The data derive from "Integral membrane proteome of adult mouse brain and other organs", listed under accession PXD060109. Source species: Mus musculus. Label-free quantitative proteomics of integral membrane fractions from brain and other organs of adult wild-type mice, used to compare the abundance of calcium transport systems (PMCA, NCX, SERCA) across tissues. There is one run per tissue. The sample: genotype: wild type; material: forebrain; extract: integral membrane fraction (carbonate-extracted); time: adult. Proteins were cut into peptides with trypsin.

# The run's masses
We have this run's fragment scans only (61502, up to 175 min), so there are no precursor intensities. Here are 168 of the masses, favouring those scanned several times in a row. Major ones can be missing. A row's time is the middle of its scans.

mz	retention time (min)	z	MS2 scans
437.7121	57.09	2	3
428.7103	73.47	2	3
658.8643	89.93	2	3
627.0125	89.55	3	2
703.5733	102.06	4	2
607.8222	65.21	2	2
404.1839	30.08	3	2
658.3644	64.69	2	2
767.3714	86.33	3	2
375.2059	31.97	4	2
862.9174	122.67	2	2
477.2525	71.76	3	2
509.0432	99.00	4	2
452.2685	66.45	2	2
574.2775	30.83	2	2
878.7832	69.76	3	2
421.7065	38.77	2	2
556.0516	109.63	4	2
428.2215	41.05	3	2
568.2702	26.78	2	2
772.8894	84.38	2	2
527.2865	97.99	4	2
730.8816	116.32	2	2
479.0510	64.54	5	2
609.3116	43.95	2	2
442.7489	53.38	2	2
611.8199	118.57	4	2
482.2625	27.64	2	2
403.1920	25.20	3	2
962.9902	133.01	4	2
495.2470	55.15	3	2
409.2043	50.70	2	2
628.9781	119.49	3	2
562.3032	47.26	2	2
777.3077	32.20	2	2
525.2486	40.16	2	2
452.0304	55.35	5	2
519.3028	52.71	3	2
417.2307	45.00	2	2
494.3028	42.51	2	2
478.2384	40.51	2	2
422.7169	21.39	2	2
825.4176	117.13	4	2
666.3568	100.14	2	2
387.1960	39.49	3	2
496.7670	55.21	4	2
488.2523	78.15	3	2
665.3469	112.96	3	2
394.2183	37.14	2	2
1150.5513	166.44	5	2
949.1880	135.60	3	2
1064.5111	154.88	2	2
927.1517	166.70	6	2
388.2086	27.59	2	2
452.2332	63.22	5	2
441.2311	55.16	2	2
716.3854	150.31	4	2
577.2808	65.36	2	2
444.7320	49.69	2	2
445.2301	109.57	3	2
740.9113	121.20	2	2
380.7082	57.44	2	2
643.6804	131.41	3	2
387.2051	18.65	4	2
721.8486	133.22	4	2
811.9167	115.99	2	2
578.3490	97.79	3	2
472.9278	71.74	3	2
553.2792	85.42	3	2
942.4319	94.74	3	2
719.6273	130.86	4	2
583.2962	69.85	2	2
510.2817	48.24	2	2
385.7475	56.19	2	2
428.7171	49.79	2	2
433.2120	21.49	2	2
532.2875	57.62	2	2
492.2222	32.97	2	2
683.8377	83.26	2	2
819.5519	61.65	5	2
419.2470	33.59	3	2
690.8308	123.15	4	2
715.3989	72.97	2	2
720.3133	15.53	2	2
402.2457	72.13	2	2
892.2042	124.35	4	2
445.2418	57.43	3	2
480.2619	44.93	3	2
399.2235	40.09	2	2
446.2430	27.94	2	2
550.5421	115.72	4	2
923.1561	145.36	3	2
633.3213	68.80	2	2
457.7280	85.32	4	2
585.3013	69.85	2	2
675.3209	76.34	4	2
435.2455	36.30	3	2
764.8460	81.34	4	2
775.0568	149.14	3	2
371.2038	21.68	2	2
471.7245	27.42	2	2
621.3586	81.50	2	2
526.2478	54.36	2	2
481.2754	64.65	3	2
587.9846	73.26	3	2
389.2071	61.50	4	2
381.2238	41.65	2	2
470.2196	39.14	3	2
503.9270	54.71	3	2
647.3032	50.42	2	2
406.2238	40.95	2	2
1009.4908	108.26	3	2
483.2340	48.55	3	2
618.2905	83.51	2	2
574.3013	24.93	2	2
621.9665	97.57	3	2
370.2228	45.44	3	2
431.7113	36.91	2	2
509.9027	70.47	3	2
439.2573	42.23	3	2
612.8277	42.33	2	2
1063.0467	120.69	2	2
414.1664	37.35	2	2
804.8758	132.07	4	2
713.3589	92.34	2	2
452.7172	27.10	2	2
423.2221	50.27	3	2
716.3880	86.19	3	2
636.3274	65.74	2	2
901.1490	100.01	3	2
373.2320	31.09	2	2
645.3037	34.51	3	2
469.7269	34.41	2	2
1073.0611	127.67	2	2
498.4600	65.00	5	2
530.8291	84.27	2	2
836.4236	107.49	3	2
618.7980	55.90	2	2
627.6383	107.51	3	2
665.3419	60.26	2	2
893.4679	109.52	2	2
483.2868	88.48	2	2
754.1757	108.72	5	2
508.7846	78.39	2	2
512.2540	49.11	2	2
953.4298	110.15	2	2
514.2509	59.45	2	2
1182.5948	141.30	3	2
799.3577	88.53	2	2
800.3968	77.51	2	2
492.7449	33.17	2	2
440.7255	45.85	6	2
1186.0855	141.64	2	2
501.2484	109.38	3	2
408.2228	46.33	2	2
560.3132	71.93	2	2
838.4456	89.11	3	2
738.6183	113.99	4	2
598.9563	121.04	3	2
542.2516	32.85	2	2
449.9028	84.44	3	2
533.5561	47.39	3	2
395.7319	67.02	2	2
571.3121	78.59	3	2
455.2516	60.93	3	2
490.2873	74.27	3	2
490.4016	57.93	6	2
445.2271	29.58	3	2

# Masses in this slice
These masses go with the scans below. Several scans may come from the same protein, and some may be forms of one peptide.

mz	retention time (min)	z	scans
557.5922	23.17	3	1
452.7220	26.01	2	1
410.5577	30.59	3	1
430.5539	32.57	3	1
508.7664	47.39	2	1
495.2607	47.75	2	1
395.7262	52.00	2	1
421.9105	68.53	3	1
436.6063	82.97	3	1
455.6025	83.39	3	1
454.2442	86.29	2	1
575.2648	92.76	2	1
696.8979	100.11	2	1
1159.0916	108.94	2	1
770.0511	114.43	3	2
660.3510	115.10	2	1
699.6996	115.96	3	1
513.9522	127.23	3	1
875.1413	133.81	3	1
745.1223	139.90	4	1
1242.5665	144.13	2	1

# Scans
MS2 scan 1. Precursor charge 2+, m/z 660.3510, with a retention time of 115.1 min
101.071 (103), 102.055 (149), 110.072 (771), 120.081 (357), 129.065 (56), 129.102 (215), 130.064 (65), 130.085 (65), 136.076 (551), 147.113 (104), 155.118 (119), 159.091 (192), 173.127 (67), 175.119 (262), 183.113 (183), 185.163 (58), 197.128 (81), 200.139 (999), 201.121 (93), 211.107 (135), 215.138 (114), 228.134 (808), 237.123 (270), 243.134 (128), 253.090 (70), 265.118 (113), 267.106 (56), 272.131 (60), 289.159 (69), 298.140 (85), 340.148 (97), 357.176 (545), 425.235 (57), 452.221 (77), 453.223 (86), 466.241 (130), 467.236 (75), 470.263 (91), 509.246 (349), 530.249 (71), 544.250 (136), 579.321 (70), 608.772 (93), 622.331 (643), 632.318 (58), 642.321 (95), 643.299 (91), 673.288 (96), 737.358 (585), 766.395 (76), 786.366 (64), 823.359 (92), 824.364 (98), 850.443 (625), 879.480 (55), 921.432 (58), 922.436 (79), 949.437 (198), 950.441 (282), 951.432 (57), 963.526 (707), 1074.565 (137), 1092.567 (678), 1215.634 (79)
Best match: NLELLDLGYNR (confidence 99%)
Explained peaks: 102.055: imm. E | 136.076: imm. Y | 175.119: y1 | 200.139: a2 | 211.107: b2-NH3 | 215.138: int LE-CO | 228.134: b2 | 243.134: int LE | 289.159: y2 | 340.148: b3-NH3 | 357.176: b3 | 452.221: y3 | 470.263: b4 | 509.246: y4 | 622.331: y5 | 737.358: y6 | 850.443: y7 | 963.526: y8 | 1074.565: y9-H2O | 1092.567: y9

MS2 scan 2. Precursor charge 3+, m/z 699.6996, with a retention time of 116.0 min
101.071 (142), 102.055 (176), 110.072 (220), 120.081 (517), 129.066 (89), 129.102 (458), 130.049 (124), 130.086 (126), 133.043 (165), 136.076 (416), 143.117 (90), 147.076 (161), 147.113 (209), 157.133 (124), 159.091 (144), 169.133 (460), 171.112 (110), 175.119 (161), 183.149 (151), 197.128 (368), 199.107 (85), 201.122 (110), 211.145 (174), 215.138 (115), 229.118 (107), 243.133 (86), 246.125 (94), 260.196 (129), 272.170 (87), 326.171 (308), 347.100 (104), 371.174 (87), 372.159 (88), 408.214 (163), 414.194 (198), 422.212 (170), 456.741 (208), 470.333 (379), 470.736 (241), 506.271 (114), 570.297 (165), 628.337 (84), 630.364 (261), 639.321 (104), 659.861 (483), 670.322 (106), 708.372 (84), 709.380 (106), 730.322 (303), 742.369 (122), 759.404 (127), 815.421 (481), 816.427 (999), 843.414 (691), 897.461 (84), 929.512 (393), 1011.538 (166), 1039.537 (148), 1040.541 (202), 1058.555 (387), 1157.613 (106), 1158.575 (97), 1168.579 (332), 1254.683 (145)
Best match: GNRLEC[+57.0215]LPVELGEC[+57.0215]PLLK (confidence 99%)
Explained peaks: 102.055: imm. E | 129.102: y1-H2O | 130.086: y1-NH3 | 133.043: imm. C(cam) | 143.117: int LG-CO | 147.113: y1 | 169.133: int PV-CO | 171.112: int LG | 183.149: int LP-CO | 197.128: int PV | 201.122: int VE-CO | 211.145: int LP | 215.138: int LE-CO | 229.118: int VE | 243.133: int LE | 260.196: y2 | 326.171: int PVE | 347.100: int GEC[+57.0215] | 371.174: int C[+57.0215]LP | 422.212: b7^2 | 456.741: y8-NH3^2 | 470.333: y4 | 470.736: b8^2 | 570.297: b5 | 630.364: y5 | 730.322: b6 | 759.404: y6 | 815.421: a7 | 816.427: y7 | 843.414: b7 | 929.512: y8 | 1011.538: y17-H2O^2 | 1039.537: b9 | 1040.541: y9-H2O | 1058.555: y9 | 1157.613: y10 | 1168.579: b10 | 1254.683: y11

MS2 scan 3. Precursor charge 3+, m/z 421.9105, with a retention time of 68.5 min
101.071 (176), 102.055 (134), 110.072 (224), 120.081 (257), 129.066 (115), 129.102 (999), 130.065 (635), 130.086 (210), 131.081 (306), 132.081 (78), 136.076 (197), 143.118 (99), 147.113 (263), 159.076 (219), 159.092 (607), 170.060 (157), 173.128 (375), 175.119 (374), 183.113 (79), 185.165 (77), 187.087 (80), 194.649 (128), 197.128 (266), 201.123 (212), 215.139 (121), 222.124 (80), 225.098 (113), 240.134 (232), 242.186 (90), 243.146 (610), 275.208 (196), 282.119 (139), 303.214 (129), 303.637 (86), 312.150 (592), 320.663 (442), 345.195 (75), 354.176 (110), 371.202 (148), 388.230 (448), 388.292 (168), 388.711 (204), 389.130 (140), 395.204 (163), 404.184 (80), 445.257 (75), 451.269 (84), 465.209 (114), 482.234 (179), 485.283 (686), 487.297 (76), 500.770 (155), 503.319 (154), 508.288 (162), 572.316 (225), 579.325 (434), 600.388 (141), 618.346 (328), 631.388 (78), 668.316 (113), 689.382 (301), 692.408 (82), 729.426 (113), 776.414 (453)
Best match: SGHLLAISPGGVR (confidence 99%)
Explained peaks: 110.072: imm. H | 175.119: y1 | 243.146: y5^2 | 282.119: b3 | 371.202: y4-NH3 | 388.230: y4 | 395.204: b4 | 485.283: y5 | 508.288: b5 | 572.316: y6 | 579.325: b6 | 692.408: b7

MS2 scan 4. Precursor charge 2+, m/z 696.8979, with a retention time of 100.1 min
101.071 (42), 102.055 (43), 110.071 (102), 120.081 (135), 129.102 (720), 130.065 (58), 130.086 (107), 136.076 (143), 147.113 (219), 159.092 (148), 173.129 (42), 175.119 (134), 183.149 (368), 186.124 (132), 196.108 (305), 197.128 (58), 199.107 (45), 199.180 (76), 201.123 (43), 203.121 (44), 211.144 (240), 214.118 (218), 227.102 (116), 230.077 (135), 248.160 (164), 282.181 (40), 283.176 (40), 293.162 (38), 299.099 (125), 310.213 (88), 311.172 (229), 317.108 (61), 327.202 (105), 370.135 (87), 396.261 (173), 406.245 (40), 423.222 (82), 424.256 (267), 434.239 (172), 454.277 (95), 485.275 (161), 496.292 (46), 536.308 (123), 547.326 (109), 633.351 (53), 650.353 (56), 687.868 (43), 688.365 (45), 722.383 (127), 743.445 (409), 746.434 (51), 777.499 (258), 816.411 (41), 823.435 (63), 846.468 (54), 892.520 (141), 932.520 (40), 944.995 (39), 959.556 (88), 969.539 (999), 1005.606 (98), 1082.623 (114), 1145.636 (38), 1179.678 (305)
Best match: [+27.9949]-GKPLPEPVLWTK (confidence 80%); alternatively none of these (confidence 20%)
Explained peaks: 102.055: imm. E | 129.102: y1-H2O | 130.086: y1-NH3 | 147.113: y1 | 159.092: imm. W | 183.149: int PL-CO | 186.124: a2 | 196.108: b2-H2O | 197.128: int PV | 199.107: int PE-CO | 211.144: int PL | 214.118: b2 | 227.102: int PE | 248.160: y2 | 283.176: a3 | 293.162: b3-H2O | 310.213: int PVL | 311.172: b3 | 396.261: a4 | 406.245: b4-H2O | 423.222: int PEPV | 424.256: b4 | 434.239: y3 | 485.275: y8^2 | 496.292: int PVLW | 536.308: int PEPVL | 547.326: y4 | 650.353: b6 | 722.383: int PEPVLW | 743.445: y6 | 846.468: b8 | 959.556: b9 | 969.539: y8 | 1082.623: y9 | 1145.636: b10 | 1179.678: y10

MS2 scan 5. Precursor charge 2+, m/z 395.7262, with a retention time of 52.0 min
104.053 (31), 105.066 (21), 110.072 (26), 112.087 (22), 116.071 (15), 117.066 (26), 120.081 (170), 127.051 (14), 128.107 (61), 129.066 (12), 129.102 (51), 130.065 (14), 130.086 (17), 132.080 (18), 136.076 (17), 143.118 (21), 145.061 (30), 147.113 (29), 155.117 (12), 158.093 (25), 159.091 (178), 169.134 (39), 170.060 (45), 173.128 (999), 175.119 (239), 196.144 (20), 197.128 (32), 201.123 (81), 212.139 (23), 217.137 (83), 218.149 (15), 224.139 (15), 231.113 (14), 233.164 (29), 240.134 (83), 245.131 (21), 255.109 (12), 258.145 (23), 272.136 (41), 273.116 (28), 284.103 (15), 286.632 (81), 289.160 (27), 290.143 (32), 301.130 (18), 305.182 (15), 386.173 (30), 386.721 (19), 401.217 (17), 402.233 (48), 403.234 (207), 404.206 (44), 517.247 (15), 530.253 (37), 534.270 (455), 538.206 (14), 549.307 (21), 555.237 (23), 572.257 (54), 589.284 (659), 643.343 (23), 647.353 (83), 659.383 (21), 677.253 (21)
Best match: QIFPSAK (confidence 85%); alternatively none of these (confidence 15%)
Explained peaks: 120.081: imm. F | 129.102: y1-H2O | 130.086: y1-NH3 | 147.113: y1 | 201.123: y2-NH3 | 218.149: y2 | 224.139: b2-H2O | 305.182: y3 | 386.721: precursor-H2O^2 | 402.233: y4 | 549.307: y5

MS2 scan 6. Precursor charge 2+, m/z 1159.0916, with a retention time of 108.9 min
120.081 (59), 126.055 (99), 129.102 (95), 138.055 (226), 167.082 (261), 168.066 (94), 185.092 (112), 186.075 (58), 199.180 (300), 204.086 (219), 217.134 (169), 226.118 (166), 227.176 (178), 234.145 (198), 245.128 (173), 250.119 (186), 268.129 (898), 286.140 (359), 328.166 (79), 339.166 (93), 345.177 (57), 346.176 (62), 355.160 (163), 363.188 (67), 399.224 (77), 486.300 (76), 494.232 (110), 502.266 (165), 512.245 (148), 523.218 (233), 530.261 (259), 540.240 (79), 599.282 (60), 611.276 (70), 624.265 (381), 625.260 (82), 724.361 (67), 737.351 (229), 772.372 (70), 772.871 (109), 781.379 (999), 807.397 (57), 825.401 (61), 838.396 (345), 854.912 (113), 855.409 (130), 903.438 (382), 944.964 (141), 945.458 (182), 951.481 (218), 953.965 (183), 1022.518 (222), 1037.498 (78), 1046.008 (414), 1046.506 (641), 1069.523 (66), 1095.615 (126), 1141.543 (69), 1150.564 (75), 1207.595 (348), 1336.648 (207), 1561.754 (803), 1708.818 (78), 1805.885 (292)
Best match: IIPSTPFPQEGQALTLTC[+57.0215]ESK (confidence 99%)
Explained peaks: 120.081: imm. F | 129.102: y1-H2O | 167.082: int PS-H2O | 185.092: int PS | 199.180: a2 | 217.134: int PF-CO | 226.118: int PQ | 227.176: b2 | 234.145: y2 | 245.128: int PF | 268.129: int PST-H2O | 286.140: int PST | 328.166: int TPF-H2O | 345.177: y3-H2O | 346.176: int TPF | 355.160: int PQE | 363.188: y3 | 399.224: int IPST | 523.218: y4 | 530.261: int PSTPF | 540.240: int PQEGQ | 599.282: int PFPQE | 611.276: int PQEGQA | 624.265: y5 | 737.351: y6 | 772.372: y14-H2O^2 | 772.871: y14-NH3^2 | 781.379: y14^2 | 838.396: y7 | 854.912: y15^2 | 855.409: y15^2+i | 903.438: y16^2 | 944.964: y17-H2O^2 | 945.458: y17-NH3^2 | 951.481: y8 | 953.965: y17^2 | 1022.518: y9 | 1037.498: y19-NH3^2 | 1046.008: y19^2 | 1046.506: y19^2+i | 1150.564: y10 | 1207.595: y11 | 1336.648: y12 | 1561.754: y14 | 1708.818: y15 | 1805.885: y16

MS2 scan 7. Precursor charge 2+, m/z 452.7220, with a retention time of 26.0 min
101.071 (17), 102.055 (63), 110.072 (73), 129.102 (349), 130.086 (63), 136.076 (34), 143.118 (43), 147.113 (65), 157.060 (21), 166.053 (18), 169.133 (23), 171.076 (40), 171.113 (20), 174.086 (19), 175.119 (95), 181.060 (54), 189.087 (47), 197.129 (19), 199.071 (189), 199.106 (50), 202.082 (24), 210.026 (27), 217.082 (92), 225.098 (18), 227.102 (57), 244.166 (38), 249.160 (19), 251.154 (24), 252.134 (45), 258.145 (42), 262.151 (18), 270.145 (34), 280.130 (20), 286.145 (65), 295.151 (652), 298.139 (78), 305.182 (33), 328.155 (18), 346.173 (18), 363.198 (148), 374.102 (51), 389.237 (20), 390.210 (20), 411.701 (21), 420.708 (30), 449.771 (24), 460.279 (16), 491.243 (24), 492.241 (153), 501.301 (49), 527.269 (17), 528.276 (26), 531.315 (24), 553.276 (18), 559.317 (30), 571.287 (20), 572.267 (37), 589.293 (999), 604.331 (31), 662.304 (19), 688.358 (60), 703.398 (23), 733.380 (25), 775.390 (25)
Best match: ESVPETSR (confidence 99%)
Explained peaks: 102.055: a1 | 169.133: int VP-CO | 175.119: y1 | 189.087: a2 | 197.129: int VP | 199.071: b2-H2O | 199.106: int PE-CO | 217.082: b2 | 227.102: int PE | 262.151: y2 | 286.145: y5-H2O^2 | 295.151: y5^2 | 298.139: b3-H2O | 346.173: y3-NH3 | 363.198: y3 | 492.241: y4 | 571.287: y5-H2O | 572.267: y5-NH3 | 589.293: y5 | 688.358: y6 | 775.390: y7

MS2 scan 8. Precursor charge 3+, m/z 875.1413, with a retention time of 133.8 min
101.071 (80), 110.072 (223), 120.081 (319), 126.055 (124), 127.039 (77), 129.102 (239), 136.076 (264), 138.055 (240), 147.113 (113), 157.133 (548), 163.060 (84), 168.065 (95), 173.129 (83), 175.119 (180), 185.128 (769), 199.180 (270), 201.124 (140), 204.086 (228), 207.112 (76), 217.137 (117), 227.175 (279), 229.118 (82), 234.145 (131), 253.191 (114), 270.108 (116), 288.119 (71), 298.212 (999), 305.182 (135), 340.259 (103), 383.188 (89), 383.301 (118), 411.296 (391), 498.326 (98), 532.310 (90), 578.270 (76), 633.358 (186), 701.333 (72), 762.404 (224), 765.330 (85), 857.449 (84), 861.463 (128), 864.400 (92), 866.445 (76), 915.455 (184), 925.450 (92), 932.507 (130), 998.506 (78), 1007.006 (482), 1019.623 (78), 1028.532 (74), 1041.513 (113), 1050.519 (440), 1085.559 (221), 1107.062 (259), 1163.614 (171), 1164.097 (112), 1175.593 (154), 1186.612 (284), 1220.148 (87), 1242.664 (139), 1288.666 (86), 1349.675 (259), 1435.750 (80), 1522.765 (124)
Best match: AILLLSPQGAHSFINEAVETNLASK (confidence 99%)
Explained peaks: 101.071: imm. Q | 110.072: imm. H | 120.081: imm. F | 129.102: y1-H2O | 147.113: y1 | 157.133: a2 | 185.128: b2 | 199.180: int IL-CO | 201.124: y4-NH3^2 | 227.175: int IL | 229.118: int VE | 234.145: y2 | 298.212: b3 | 305.182: y3 | 340.259: int ILL | 383.301: a4 | 411.296: b4 | 532.310: y5 | 578.270: int PQGAHS | 633.358: y6 | 762.404: y7 | 861.463: y8 | 932.507: y9 | 1007.006: y19^2 | 1041.513: y20-H2O^2 | 1050.519: y20^2 | 1107.062: y21^2 | 1163.614: y22^2 | 1175.593: y11 | 1220.148: y23^2 | 1288.666: y12 | 1435.750: y13 | 1522.765: y14

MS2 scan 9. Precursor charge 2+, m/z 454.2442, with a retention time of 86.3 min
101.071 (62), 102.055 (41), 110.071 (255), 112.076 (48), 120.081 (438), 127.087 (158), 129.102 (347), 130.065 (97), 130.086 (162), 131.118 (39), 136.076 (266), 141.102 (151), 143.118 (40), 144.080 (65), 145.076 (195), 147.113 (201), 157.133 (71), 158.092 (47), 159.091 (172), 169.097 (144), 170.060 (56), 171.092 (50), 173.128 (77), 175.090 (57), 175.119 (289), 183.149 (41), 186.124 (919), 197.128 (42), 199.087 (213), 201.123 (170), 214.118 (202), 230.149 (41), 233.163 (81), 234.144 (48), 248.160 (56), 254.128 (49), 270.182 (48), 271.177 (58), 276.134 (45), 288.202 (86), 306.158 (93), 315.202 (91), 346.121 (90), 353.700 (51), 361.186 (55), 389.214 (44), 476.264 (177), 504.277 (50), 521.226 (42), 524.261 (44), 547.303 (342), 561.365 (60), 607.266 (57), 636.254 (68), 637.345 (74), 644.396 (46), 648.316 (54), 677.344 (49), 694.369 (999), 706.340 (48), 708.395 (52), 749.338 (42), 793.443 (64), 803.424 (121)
Best match: NVFAGMIR (confidence 99%)
Explained peaks: 120.081: imm. F | 158.092: y1-NH3 | 175.119: y1 | 186.124: a2 | 214.118: b2 | 271.177: y2-NH3 | 276.134: int FAG | 288.202: y2 | 361.186: b3 | 476.264: y4 | 547.303: y5 | 677.344: y6-NH3 | 694.369: y6 | 793.443: y7

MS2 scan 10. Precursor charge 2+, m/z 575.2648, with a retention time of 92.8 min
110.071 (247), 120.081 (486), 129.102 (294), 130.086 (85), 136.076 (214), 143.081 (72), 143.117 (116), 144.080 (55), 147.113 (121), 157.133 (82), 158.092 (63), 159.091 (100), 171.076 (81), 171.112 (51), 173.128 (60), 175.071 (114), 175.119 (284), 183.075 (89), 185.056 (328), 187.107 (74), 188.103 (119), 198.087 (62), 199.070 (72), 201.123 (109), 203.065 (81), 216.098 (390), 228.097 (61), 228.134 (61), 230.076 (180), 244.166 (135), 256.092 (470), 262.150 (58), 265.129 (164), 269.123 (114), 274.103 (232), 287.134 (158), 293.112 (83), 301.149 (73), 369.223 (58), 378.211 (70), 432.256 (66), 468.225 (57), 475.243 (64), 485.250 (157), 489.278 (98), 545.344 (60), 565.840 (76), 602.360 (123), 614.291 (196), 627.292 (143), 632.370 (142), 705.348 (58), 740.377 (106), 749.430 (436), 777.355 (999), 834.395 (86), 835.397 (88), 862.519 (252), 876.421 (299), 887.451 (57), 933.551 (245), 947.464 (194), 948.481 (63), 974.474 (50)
Best match: DSAVYEYFR (confidence 99%)
Explained peaks: 120.081: imm. F | 136.076: imm. Y | 143.117: int AV-CO | 158.092: y1-NH3 | 171.112: int AV | 175.071: a2 | 175.119: y1 | 185.056: b2-H2O | 203.065: b2 | 256.092: b3-H2O | 274.103: b3 | 293.112: int YE | 468.225: y3-NH3 | 485.250: y3 | 614.291: y4 | 777.355: y5 | 876.421: y6 | 947.464: y7

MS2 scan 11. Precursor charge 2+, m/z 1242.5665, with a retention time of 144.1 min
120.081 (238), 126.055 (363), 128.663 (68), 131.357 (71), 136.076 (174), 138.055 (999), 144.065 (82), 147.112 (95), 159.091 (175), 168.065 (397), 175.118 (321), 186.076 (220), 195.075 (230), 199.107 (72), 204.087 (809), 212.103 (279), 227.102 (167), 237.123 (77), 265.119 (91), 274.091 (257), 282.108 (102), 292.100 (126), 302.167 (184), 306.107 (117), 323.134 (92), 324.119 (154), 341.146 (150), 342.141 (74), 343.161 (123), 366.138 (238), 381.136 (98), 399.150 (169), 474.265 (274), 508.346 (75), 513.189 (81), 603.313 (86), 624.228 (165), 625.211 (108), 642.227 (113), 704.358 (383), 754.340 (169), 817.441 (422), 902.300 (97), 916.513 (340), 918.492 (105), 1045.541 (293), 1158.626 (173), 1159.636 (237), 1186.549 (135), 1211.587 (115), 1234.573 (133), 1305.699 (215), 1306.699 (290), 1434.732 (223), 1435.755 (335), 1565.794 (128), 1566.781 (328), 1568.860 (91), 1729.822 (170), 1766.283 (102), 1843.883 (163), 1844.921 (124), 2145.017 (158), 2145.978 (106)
Best match: NPEGDENYMEFLEVLTEGLER (confidence 99%)
Explained peaks: 120.081: imm. F | 136.076: imm. Y | 175.118: y1 | 195.075: b2-NH3 | 212.103: b2 | 323.134: b3-H2O | 324.119: b3-NH3 | 341.146: b3 | 381.136: b4-NH3 | 399.150: int PEGD | 474.265: y4 | 513.189: b5 | 603.313: y5 | 624.228: b6-H2O | 625.211: b6-NH3 | 642.227: b6 | 704.358: y6 | 817.441: y7 | 902.300: b8-NH3 | 916.513: y8 | 1045.541: y9 | 1158.626: y10 | 1159.636: y10+i | 1305.699: y11 | 1306.699: y11+i | 1434.732: y12 | 1565.794: y13

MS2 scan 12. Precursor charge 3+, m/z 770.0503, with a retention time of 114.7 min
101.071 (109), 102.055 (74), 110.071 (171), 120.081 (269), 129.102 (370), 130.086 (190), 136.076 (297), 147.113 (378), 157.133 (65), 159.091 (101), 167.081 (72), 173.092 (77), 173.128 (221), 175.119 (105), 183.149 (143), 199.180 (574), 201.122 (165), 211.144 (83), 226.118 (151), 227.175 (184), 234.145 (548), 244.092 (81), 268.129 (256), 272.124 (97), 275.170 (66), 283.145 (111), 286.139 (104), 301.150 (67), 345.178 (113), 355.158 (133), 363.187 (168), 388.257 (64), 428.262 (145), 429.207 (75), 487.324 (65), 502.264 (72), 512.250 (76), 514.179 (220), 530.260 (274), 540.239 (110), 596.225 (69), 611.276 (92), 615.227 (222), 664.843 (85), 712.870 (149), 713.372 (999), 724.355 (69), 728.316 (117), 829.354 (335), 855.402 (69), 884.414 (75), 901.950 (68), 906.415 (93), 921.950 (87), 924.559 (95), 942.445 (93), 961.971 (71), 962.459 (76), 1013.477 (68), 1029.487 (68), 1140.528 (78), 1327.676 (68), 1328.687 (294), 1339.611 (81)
Compared with scan 6, the neutral mass is about 9.04 Da lighter. Recurring here: that scan's b2, y2 and y3. Moved by the same mass: that scan's y4 to 514.179, y5 to 615.227, y6 to 728.316, y7 to 829.354, y8 to 942.445.
Best match: IIPSTPFPQEGQALTLTC[+47.9847]ESK (confidence 90%)
Explained peaks: 101.071: imm. Q | 102.055: imm. E | 120.081: imm. F | 129.102: y1-H2O | 130.086: y1-NH3 | 147.113: y1 | 173.092: y3-H2O^2 | 199.180: a2 | 227.175: b2 | 234.145: y2 | 268.129: int PST-H2O | 286.139: int PST | 345.178: y3-H2O | 355.158: int PQE | 363.187: y3 | 514.179: y4 | 530.260: int PSTPF | 540.239: int PQEGQ | 611.276: int PQEGQA | 615.227: y5 | 728.316: y6 | 829.354: y7 | 942.445: y8 | 1013.477: y9

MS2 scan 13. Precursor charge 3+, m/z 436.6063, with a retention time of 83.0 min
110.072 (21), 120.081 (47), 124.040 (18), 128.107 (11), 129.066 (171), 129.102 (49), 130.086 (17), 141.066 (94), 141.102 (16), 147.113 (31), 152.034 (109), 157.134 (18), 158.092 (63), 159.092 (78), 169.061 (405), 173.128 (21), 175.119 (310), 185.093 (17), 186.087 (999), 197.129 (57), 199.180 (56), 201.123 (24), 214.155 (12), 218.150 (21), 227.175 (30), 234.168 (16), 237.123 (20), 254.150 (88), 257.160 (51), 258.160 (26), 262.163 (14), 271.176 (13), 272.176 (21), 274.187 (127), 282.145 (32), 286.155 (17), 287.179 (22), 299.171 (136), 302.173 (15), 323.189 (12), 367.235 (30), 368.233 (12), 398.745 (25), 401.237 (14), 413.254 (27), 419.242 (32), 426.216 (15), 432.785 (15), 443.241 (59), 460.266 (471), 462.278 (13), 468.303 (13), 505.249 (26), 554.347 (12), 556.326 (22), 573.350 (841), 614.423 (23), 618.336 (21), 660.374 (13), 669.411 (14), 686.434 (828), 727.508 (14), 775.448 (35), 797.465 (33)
Best match: VTTAAHLALLVAK (confidence 90%)
Explained peaks: 110.072: imm. H | 129.102: y1-H2O | 130.086: y1-NH3 | 147.113: y1 | 173.128: a2 | 201.123: b2 | 218.150: y2 | 302.173: b3 | 432.785: y8^2 | 468.303: y9^2 | 554.347: y11^2 | 614.423: y6 | 727.508: y7

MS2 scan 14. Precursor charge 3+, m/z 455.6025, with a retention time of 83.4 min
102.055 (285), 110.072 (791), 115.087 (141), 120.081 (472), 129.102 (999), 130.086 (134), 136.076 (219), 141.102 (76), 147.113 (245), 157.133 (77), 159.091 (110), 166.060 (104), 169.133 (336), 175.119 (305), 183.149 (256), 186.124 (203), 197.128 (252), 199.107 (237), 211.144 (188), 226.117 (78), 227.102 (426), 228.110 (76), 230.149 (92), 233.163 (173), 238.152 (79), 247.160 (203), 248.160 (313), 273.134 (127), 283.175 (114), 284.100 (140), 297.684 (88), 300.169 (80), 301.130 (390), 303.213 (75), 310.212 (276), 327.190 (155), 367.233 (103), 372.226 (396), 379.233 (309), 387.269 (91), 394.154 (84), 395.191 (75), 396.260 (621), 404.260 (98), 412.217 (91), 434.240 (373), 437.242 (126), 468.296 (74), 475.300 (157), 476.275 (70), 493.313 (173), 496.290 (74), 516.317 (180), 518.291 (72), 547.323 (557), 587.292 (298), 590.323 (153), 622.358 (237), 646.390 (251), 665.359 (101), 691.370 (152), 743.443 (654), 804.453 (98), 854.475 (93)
Best match: GKPLPEPVLWTK (confidence 99%)
Explained peaks: 102.055: imm. E | 129.102: y1-H2O | 130.086: y1-NH3 | 147.113: y1 | 159.091: imm. W | 186.124: b2 | 230.149: y2-H2O | 238.152: b5-H2O^2 | 247.160: b5^2 | 248.160: y2 | 283.175: b3 | 310.212: int PVL | 372.226: y6^2 | 379.233: b4-NH3 | 396.260: b4 | 434.240: y3 | 437.242: int PLPE | 475.300: b5-H2O | 493.313: b5 | 496.290: int PVLW | 547.323: y4 | 622.358: b6 | 646.390: y5 | 743.443: y6 | 854.475: y7-H2O

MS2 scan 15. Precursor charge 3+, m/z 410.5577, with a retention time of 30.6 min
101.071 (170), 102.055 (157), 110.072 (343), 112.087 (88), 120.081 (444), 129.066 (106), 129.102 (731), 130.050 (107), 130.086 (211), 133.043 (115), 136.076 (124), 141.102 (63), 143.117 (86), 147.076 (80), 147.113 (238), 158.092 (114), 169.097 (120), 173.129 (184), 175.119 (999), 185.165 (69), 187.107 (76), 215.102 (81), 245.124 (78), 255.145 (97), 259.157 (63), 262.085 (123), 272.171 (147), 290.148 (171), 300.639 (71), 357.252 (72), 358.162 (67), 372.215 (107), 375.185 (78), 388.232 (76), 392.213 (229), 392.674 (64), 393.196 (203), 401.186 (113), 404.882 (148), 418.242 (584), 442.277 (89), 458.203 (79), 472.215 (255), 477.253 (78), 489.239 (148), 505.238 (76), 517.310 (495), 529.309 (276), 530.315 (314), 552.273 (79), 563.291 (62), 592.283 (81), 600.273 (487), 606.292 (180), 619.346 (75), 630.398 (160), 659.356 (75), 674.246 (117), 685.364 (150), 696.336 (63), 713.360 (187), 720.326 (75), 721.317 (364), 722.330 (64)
Best match: DREAQLVKDR (confidence 99%)
Explained peaks: 101.071: imm. Q | 102.055: imm. E | 112.087: imm. R-NH3 | 158.092: y1-NH3 | 175.119: y1 | 259.157: y4^2 | 290.148: y2 | 300.639: b5^2 | 372.215: y9^3 | 404.882: precursor-NH3^3 | 418.242: y3 | 472.215: b4 | 517.310: y4 | 600.273: b5 | 630.398: y5 | 685.364: a6 | 696.336: b6-NH3 | 713.360: b6

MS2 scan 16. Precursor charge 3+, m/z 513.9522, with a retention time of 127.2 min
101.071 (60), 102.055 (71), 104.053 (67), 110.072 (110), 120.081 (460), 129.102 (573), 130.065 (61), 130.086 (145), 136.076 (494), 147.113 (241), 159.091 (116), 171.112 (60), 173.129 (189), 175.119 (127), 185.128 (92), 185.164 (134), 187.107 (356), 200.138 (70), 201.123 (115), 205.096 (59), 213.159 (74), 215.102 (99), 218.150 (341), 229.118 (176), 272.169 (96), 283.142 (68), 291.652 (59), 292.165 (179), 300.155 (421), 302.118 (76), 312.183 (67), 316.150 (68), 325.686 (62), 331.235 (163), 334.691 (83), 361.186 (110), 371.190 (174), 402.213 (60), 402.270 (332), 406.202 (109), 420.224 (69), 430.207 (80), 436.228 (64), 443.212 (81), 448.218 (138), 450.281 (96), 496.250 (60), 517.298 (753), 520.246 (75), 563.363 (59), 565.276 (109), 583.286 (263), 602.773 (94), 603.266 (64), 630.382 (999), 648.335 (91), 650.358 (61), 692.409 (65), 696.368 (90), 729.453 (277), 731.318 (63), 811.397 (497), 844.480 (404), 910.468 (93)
Best match: YKGFSIDVLDALAK (confidence 99%)
Explained peaks: 120.081: imm. F | 129.102: y1-H2O | 130.086: y1-NH3 | 136.076: imm. Y | 147.113: y1 | 185.128: int AL | 185.164: int VL-CO | 187.107: int DV-CO | 200.138: y2-H2O | 201.123: y2-NH3 | 205.096: int GF | 213.159: int VL | 215.102: int DV | 218.150: y2 | 229.118: int ID | 283.142: b5-H2O^2 | 292.165: b2 | 300.155: int LDA | 316.150: int SID | 331.235: y3 | 371.190: int DALA | 402.270: y4 | 406.202: b7^2 | 420.224: int KGFS | 443.212: int DVLD | 496.250: b4 | 517.298: y5 | 565.276: b5-H2O | 583.286: b5 | 630.382: y6 | 696.368: b6 | 729.453: y7 | 811.397: b7 | 844.480: y8 | 910.468: b8

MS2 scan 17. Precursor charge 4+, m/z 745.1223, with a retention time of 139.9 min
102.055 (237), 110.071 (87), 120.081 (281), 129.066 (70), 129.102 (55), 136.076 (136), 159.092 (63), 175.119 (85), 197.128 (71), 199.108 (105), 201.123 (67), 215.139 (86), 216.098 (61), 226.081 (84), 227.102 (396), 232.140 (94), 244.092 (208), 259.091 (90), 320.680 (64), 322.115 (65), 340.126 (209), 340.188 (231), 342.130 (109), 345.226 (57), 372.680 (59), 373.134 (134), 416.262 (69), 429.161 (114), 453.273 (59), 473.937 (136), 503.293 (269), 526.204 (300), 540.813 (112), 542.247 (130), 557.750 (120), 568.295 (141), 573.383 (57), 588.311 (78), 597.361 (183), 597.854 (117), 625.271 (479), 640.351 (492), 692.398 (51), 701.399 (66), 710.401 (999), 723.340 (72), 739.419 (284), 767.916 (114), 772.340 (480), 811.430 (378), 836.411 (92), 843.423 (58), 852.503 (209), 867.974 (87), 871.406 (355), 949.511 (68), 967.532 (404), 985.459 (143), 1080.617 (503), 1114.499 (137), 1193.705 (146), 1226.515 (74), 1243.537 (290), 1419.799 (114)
Best match: DSHWVFVNEEISDPEILDLVHSALGR (confidence 99%)
Explained peaks: 102.055: imm. E | 110.071: imm. H | 120.081: imm. F | 159.092: imm. W | 175.119: y1 | 199.108: int PE-CO | 201.123: int IS | 216.098: int NE-CO | 226.081: int NE-H2O | 227.102: int PE | 232.140: y2 | 244.092: int NE | 259.091: int EE | 320.680: y6^2 | 322.115: b3-H2O | 340.126: b3 | 340.188: int PEI | 342.130: int DPE | 345.226: y3 | 373.134: int NEE | 416.262: y4 | 429.161: int SDPE | 453.273: int PEIL | 473.937: y13^3 | 503.293: y5 | 526.204: b4 | 540.813: y10^2 | 557.750: b9^2 | 568.295: int PEILD | 597.361: y11^2 | 625.271: b5 | 640.351: y6 | 701.399: y13-H2O^2 | 710.401: y13^2 | 739.419: y7 | 767.916: y14^2 | 772.340: b6 | 811.430: y15^2 | 852.503: y8 | 867.974: y16^2 | 871.406: b7 | 949.511: y9-H2O | 967.532: y9 | 985.459: b8 | 1080.617: y10 | 1114.499: b9 | 1193.705: y11 | 1226.515: b10-NH3 | 1243.537: b10 | 1419.799: y13

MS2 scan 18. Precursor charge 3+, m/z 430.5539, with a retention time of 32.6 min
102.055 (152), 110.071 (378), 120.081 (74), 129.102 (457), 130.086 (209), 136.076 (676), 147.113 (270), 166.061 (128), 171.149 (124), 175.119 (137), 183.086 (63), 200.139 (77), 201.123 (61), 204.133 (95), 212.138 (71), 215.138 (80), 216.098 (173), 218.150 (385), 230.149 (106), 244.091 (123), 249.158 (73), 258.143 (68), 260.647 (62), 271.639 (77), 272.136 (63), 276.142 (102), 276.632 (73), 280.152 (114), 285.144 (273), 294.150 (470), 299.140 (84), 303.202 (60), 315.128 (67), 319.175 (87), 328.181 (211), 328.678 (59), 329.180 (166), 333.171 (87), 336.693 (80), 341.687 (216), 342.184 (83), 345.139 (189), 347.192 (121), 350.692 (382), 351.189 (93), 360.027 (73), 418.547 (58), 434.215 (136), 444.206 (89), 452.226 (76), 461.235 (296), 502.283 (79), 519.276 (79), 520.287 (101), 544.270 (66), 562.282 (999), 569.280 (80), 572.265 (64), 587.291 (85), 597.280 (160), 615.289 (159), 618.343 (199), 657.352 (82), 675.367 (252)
Best match: [+27.9949]-HKGTYLTNEAK (confidence 65%); alternatively HK[+27.9949]GTYLTNEAK (confidence 20%); alternatively none of these (confidence 15%)
Positional isomers that this scan does not fully resolve.
Explained peaks for the leading candidate: 102.055: imm. E | 110.071: imm. H | 129.102: y1-H2O | 130.086: y1-NH3 | 136.076: imm. Y | 147.113: y1 | 166.061: b1 | 200.139: y2-H2O | 201.123: y2-NH3 | 215.138: int LT | 216.098: int TN | 218.150: y2 | 244.091: int NE | 276.142: b2-H2O | 299.140: b5-H2O^2 | 315.128: int NEA | 329.180: y3-H2O | 333.171: b3-H2O | 345.139: int TNE | 347.192: y3 | 434.215: b4-H2O | 444.206: y4-NH3 | 452.226: b4 | 461.235: y4 | 544.270: y5-H2O | 562.282: y5 | 587.291: a5 | 597.280: b5-H2O | 615.289: b5 | 657.352: y6-H2O | 675.367: y6

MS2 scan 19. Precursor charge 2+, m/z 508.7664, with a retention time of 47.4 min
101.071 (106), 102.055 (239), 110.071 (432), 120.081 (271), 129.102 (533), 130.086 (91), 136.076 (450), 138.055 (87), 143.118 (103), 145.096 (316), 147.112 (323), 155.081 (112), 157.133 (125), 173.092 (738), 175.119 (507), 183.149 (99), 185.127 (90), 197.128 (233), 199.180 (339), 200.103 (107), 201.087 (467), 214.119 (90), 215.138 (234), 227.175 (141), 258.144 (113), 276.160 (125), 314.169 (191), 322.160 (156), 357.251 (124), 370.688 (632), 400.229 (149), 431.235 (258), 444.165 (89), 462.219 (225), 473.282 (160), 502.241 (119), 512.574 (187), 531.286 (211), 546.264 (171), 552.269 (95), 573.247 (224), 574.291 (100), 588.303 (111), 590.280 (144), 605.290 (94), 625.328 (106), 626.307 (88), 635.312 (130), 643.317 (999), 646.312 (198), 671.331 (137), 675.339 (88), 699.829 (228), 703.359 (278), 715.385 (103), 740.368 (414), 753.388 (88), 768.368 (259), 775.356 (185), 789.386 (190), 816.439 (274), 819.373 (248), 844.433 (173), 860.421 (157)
Best match: AELLQADEK (confidence 99%)
Explained peaks: 101.071: imm. Q | 102.055: imm. E | 129.102: y1-H2O | 130.086: y1-NH3 | 147.112: y1 | 173.092: a2 | 201.087: b2 | 258.144: y2-H2O | 276.160: y2 | 314.169: b3 | 462.219: y4 | 573.247: y5-NH3 | 590.280: y5 | 703.359: y6 | 816.439: y7

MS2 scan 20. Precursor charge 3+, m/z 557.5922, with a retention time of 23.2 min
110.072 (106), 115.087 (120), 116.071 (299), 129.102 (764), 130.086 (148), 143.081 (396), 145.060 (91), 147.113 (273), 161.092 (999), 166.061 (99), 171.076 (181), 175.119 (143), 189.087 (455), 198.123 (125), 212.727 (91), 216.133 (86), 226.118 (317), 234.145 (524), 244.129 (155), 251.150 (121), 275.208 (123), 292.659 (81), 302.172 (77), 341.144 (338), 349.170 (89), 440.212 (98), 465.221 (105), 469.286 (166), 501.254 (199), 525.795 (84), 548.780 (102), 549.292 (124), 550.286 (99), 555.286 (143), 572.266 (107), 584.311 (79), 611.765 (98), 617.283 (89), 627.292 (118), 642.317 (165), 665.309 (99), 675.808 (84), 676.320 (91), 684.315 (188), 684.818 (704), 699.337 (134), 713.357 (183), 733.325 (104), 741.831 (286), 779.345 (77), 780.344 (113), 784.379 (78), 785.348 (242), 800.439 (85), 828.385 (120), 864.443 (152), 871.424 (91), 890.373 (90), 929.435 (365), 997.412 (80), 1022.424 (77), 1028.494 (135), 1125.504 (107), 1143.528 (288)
Best match: TSNPQDVTEDDGHKK (confidence 99%)
Explained peaks: 110.072: imm. H | 129.102: y1-H2O | 130.086: y1-NH3 | 147.113: y1 | 161.092: a2 | 171.076: b2-H2O | 189.087: b2 | 198.123: y3-NH3^2 | 226.118: int PQ | 275.208: y2 | 292.659: y5^2 | 341.144: int PQD | 440.212: int PQDV | 465.221: y8^2 | 469.286: y4 | 572.266: y10^2 | 584.311: y5 | 627.292: y11-H2O^2 | 675.808: y12-H2O^2 | 676.320: y12-NH3^2 | 684.818: y12^2 | 699.337: y6 | 733.325: y13-NH3^2 | 741.831: y13^2 | 785.348: y14^2 | 828.385: y7 | 929.435: y8 | 1028.494: y9 | 1125.504: y10-H2O | 1143.528: y10

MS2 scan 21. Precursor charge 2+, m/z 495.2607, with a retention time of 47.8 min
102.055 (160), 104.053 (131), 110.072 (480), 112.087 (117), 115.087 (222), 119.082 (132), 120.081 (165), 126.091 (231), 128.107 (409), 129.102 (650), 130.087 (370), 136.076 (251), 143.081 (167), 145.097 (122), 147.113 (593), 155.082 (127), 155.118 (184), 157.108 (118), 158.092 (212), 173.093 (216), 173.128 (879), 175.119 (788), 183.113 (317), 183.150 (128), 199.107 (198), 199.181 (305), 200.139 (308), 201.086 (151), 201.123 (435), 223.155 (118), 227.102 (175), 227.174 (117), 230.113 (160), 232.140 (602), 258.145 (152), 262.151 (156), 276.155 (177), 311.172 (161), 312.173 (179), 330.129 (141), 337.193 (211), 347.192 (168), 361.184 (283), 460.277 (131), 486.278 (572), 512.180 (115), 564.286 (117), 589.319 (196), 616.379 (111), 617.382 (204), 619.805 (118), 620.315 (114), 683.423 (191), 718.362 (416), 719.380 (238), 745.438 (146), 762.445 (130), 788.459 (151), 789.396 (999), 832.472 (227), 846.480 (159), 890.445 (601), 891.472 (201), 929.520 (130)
Best match: VTAEELAEK (confidence 95%)
Explained peaks: 102.055: imm. E | 129.102: y1-H2O | 130.087: y1-NH3 | 147.113: y1 | 173.128: a2 | 183.113: b2-H2O | 201.123: b2 | 258.145: y2-H2O | 276.155: y2 | 330.129: int AEE | 347.192: y3 | 460.277: y4 | 589.319: y5 | 718.362: y6 | 789.396: y7 | 890.445: y8

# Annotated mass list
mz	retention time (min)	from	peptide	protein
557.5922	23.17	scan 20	TSNPQDVTEDDGHKK	a variant or close relative of Slc12a6
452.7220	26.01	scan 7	ESVPETSR	Slc12a6
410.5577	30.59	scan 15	DREAQLVKDR	Slc12a6 (or a close relative)
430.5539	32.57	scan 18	[+27.9949]-HKGTYLTNEAK (site uncertain)	Cadm2
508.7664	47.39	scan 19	AELLQADEK	Slc29a2
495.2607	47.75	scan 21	VTAEELAEK	Tmem68
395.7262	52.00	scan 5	QIFPSAK	Grid1
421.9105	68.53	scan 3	SGHLLAISPGGVR	Tmem68
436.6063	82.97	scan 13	VTTAAHLALLVAK	Slc12a6
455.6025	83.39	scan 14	GKPLPEPVLWTK	Cadm2
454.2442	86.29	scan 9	NVFAGMIR	Lrrtm3
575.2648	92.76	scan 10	DSAVYEYFR	Grid1
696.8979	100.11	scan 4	[+27.9949]-GKPLPEPVLWTK (uncertain)	Cadm2, if the peptide is right
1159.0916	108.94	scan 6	IIPSTPFPQEGQALTLTC[+57.0215]ESK	Cadm2
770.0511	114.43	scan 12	IIPSTPFPQEGQALTLTC[+47.9847]ESK	Cadm2
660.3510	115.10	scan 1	NLELLDLGYNR	Lrrtm3
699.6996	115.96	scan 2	GNRLEC[+57.0215]LPVELGEC[+57.0215]PLLK	Lrrc8a
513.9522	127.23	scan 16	YKGFSIDVLDALAK	Grid1
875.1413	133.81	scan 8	AILLLSPQGAHSFINEAVETNLASK	Grid1
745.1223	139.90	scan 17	DSHWVFVNEEISDPEILDLVHSALGR	Grid1
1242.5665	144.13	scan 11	NPEGDENYMEFLEVLTEGLER	Slc12a6

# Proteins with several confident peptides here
- Scans 1 and 9: 2 peptides of Leucine-rich repeat transmembrane neuronal protein 3 (Lrrtm3, Q8BZ81). These scans cover residues 182-192 and 199-206 of its 582 residues.
- Scans 3 and 21: 2 peptides of DGAT1/2-independent enzyme synthesizing storage lipids (Tmem68, Q9D850). These scans cover residues 188-200 and 287-295 of its 329 residues.
- Scans 5, 8, 10, 16 and 17: 5 peptides of Glutamate receptor ionotropic, delta-1 (Grid1, Q61627). These scans cover residues 227-277, 283-289, 463-476 and 684-692 of its 1009 residues.
- Scans 6, 12, 14 and 18: 3 peptides of Cell adhesion molecule 2 (Cadm2, Q8BLQ9). These scans cover residues 231-263 and 395-405 of its 435 residues. Scan 4 may belong here too.
- Scans 7, 11, 13, 15 and 20: 5 peptides of Solute carrier family 12 member 6 (Slc12a6, Q924N4) or of its close relatives.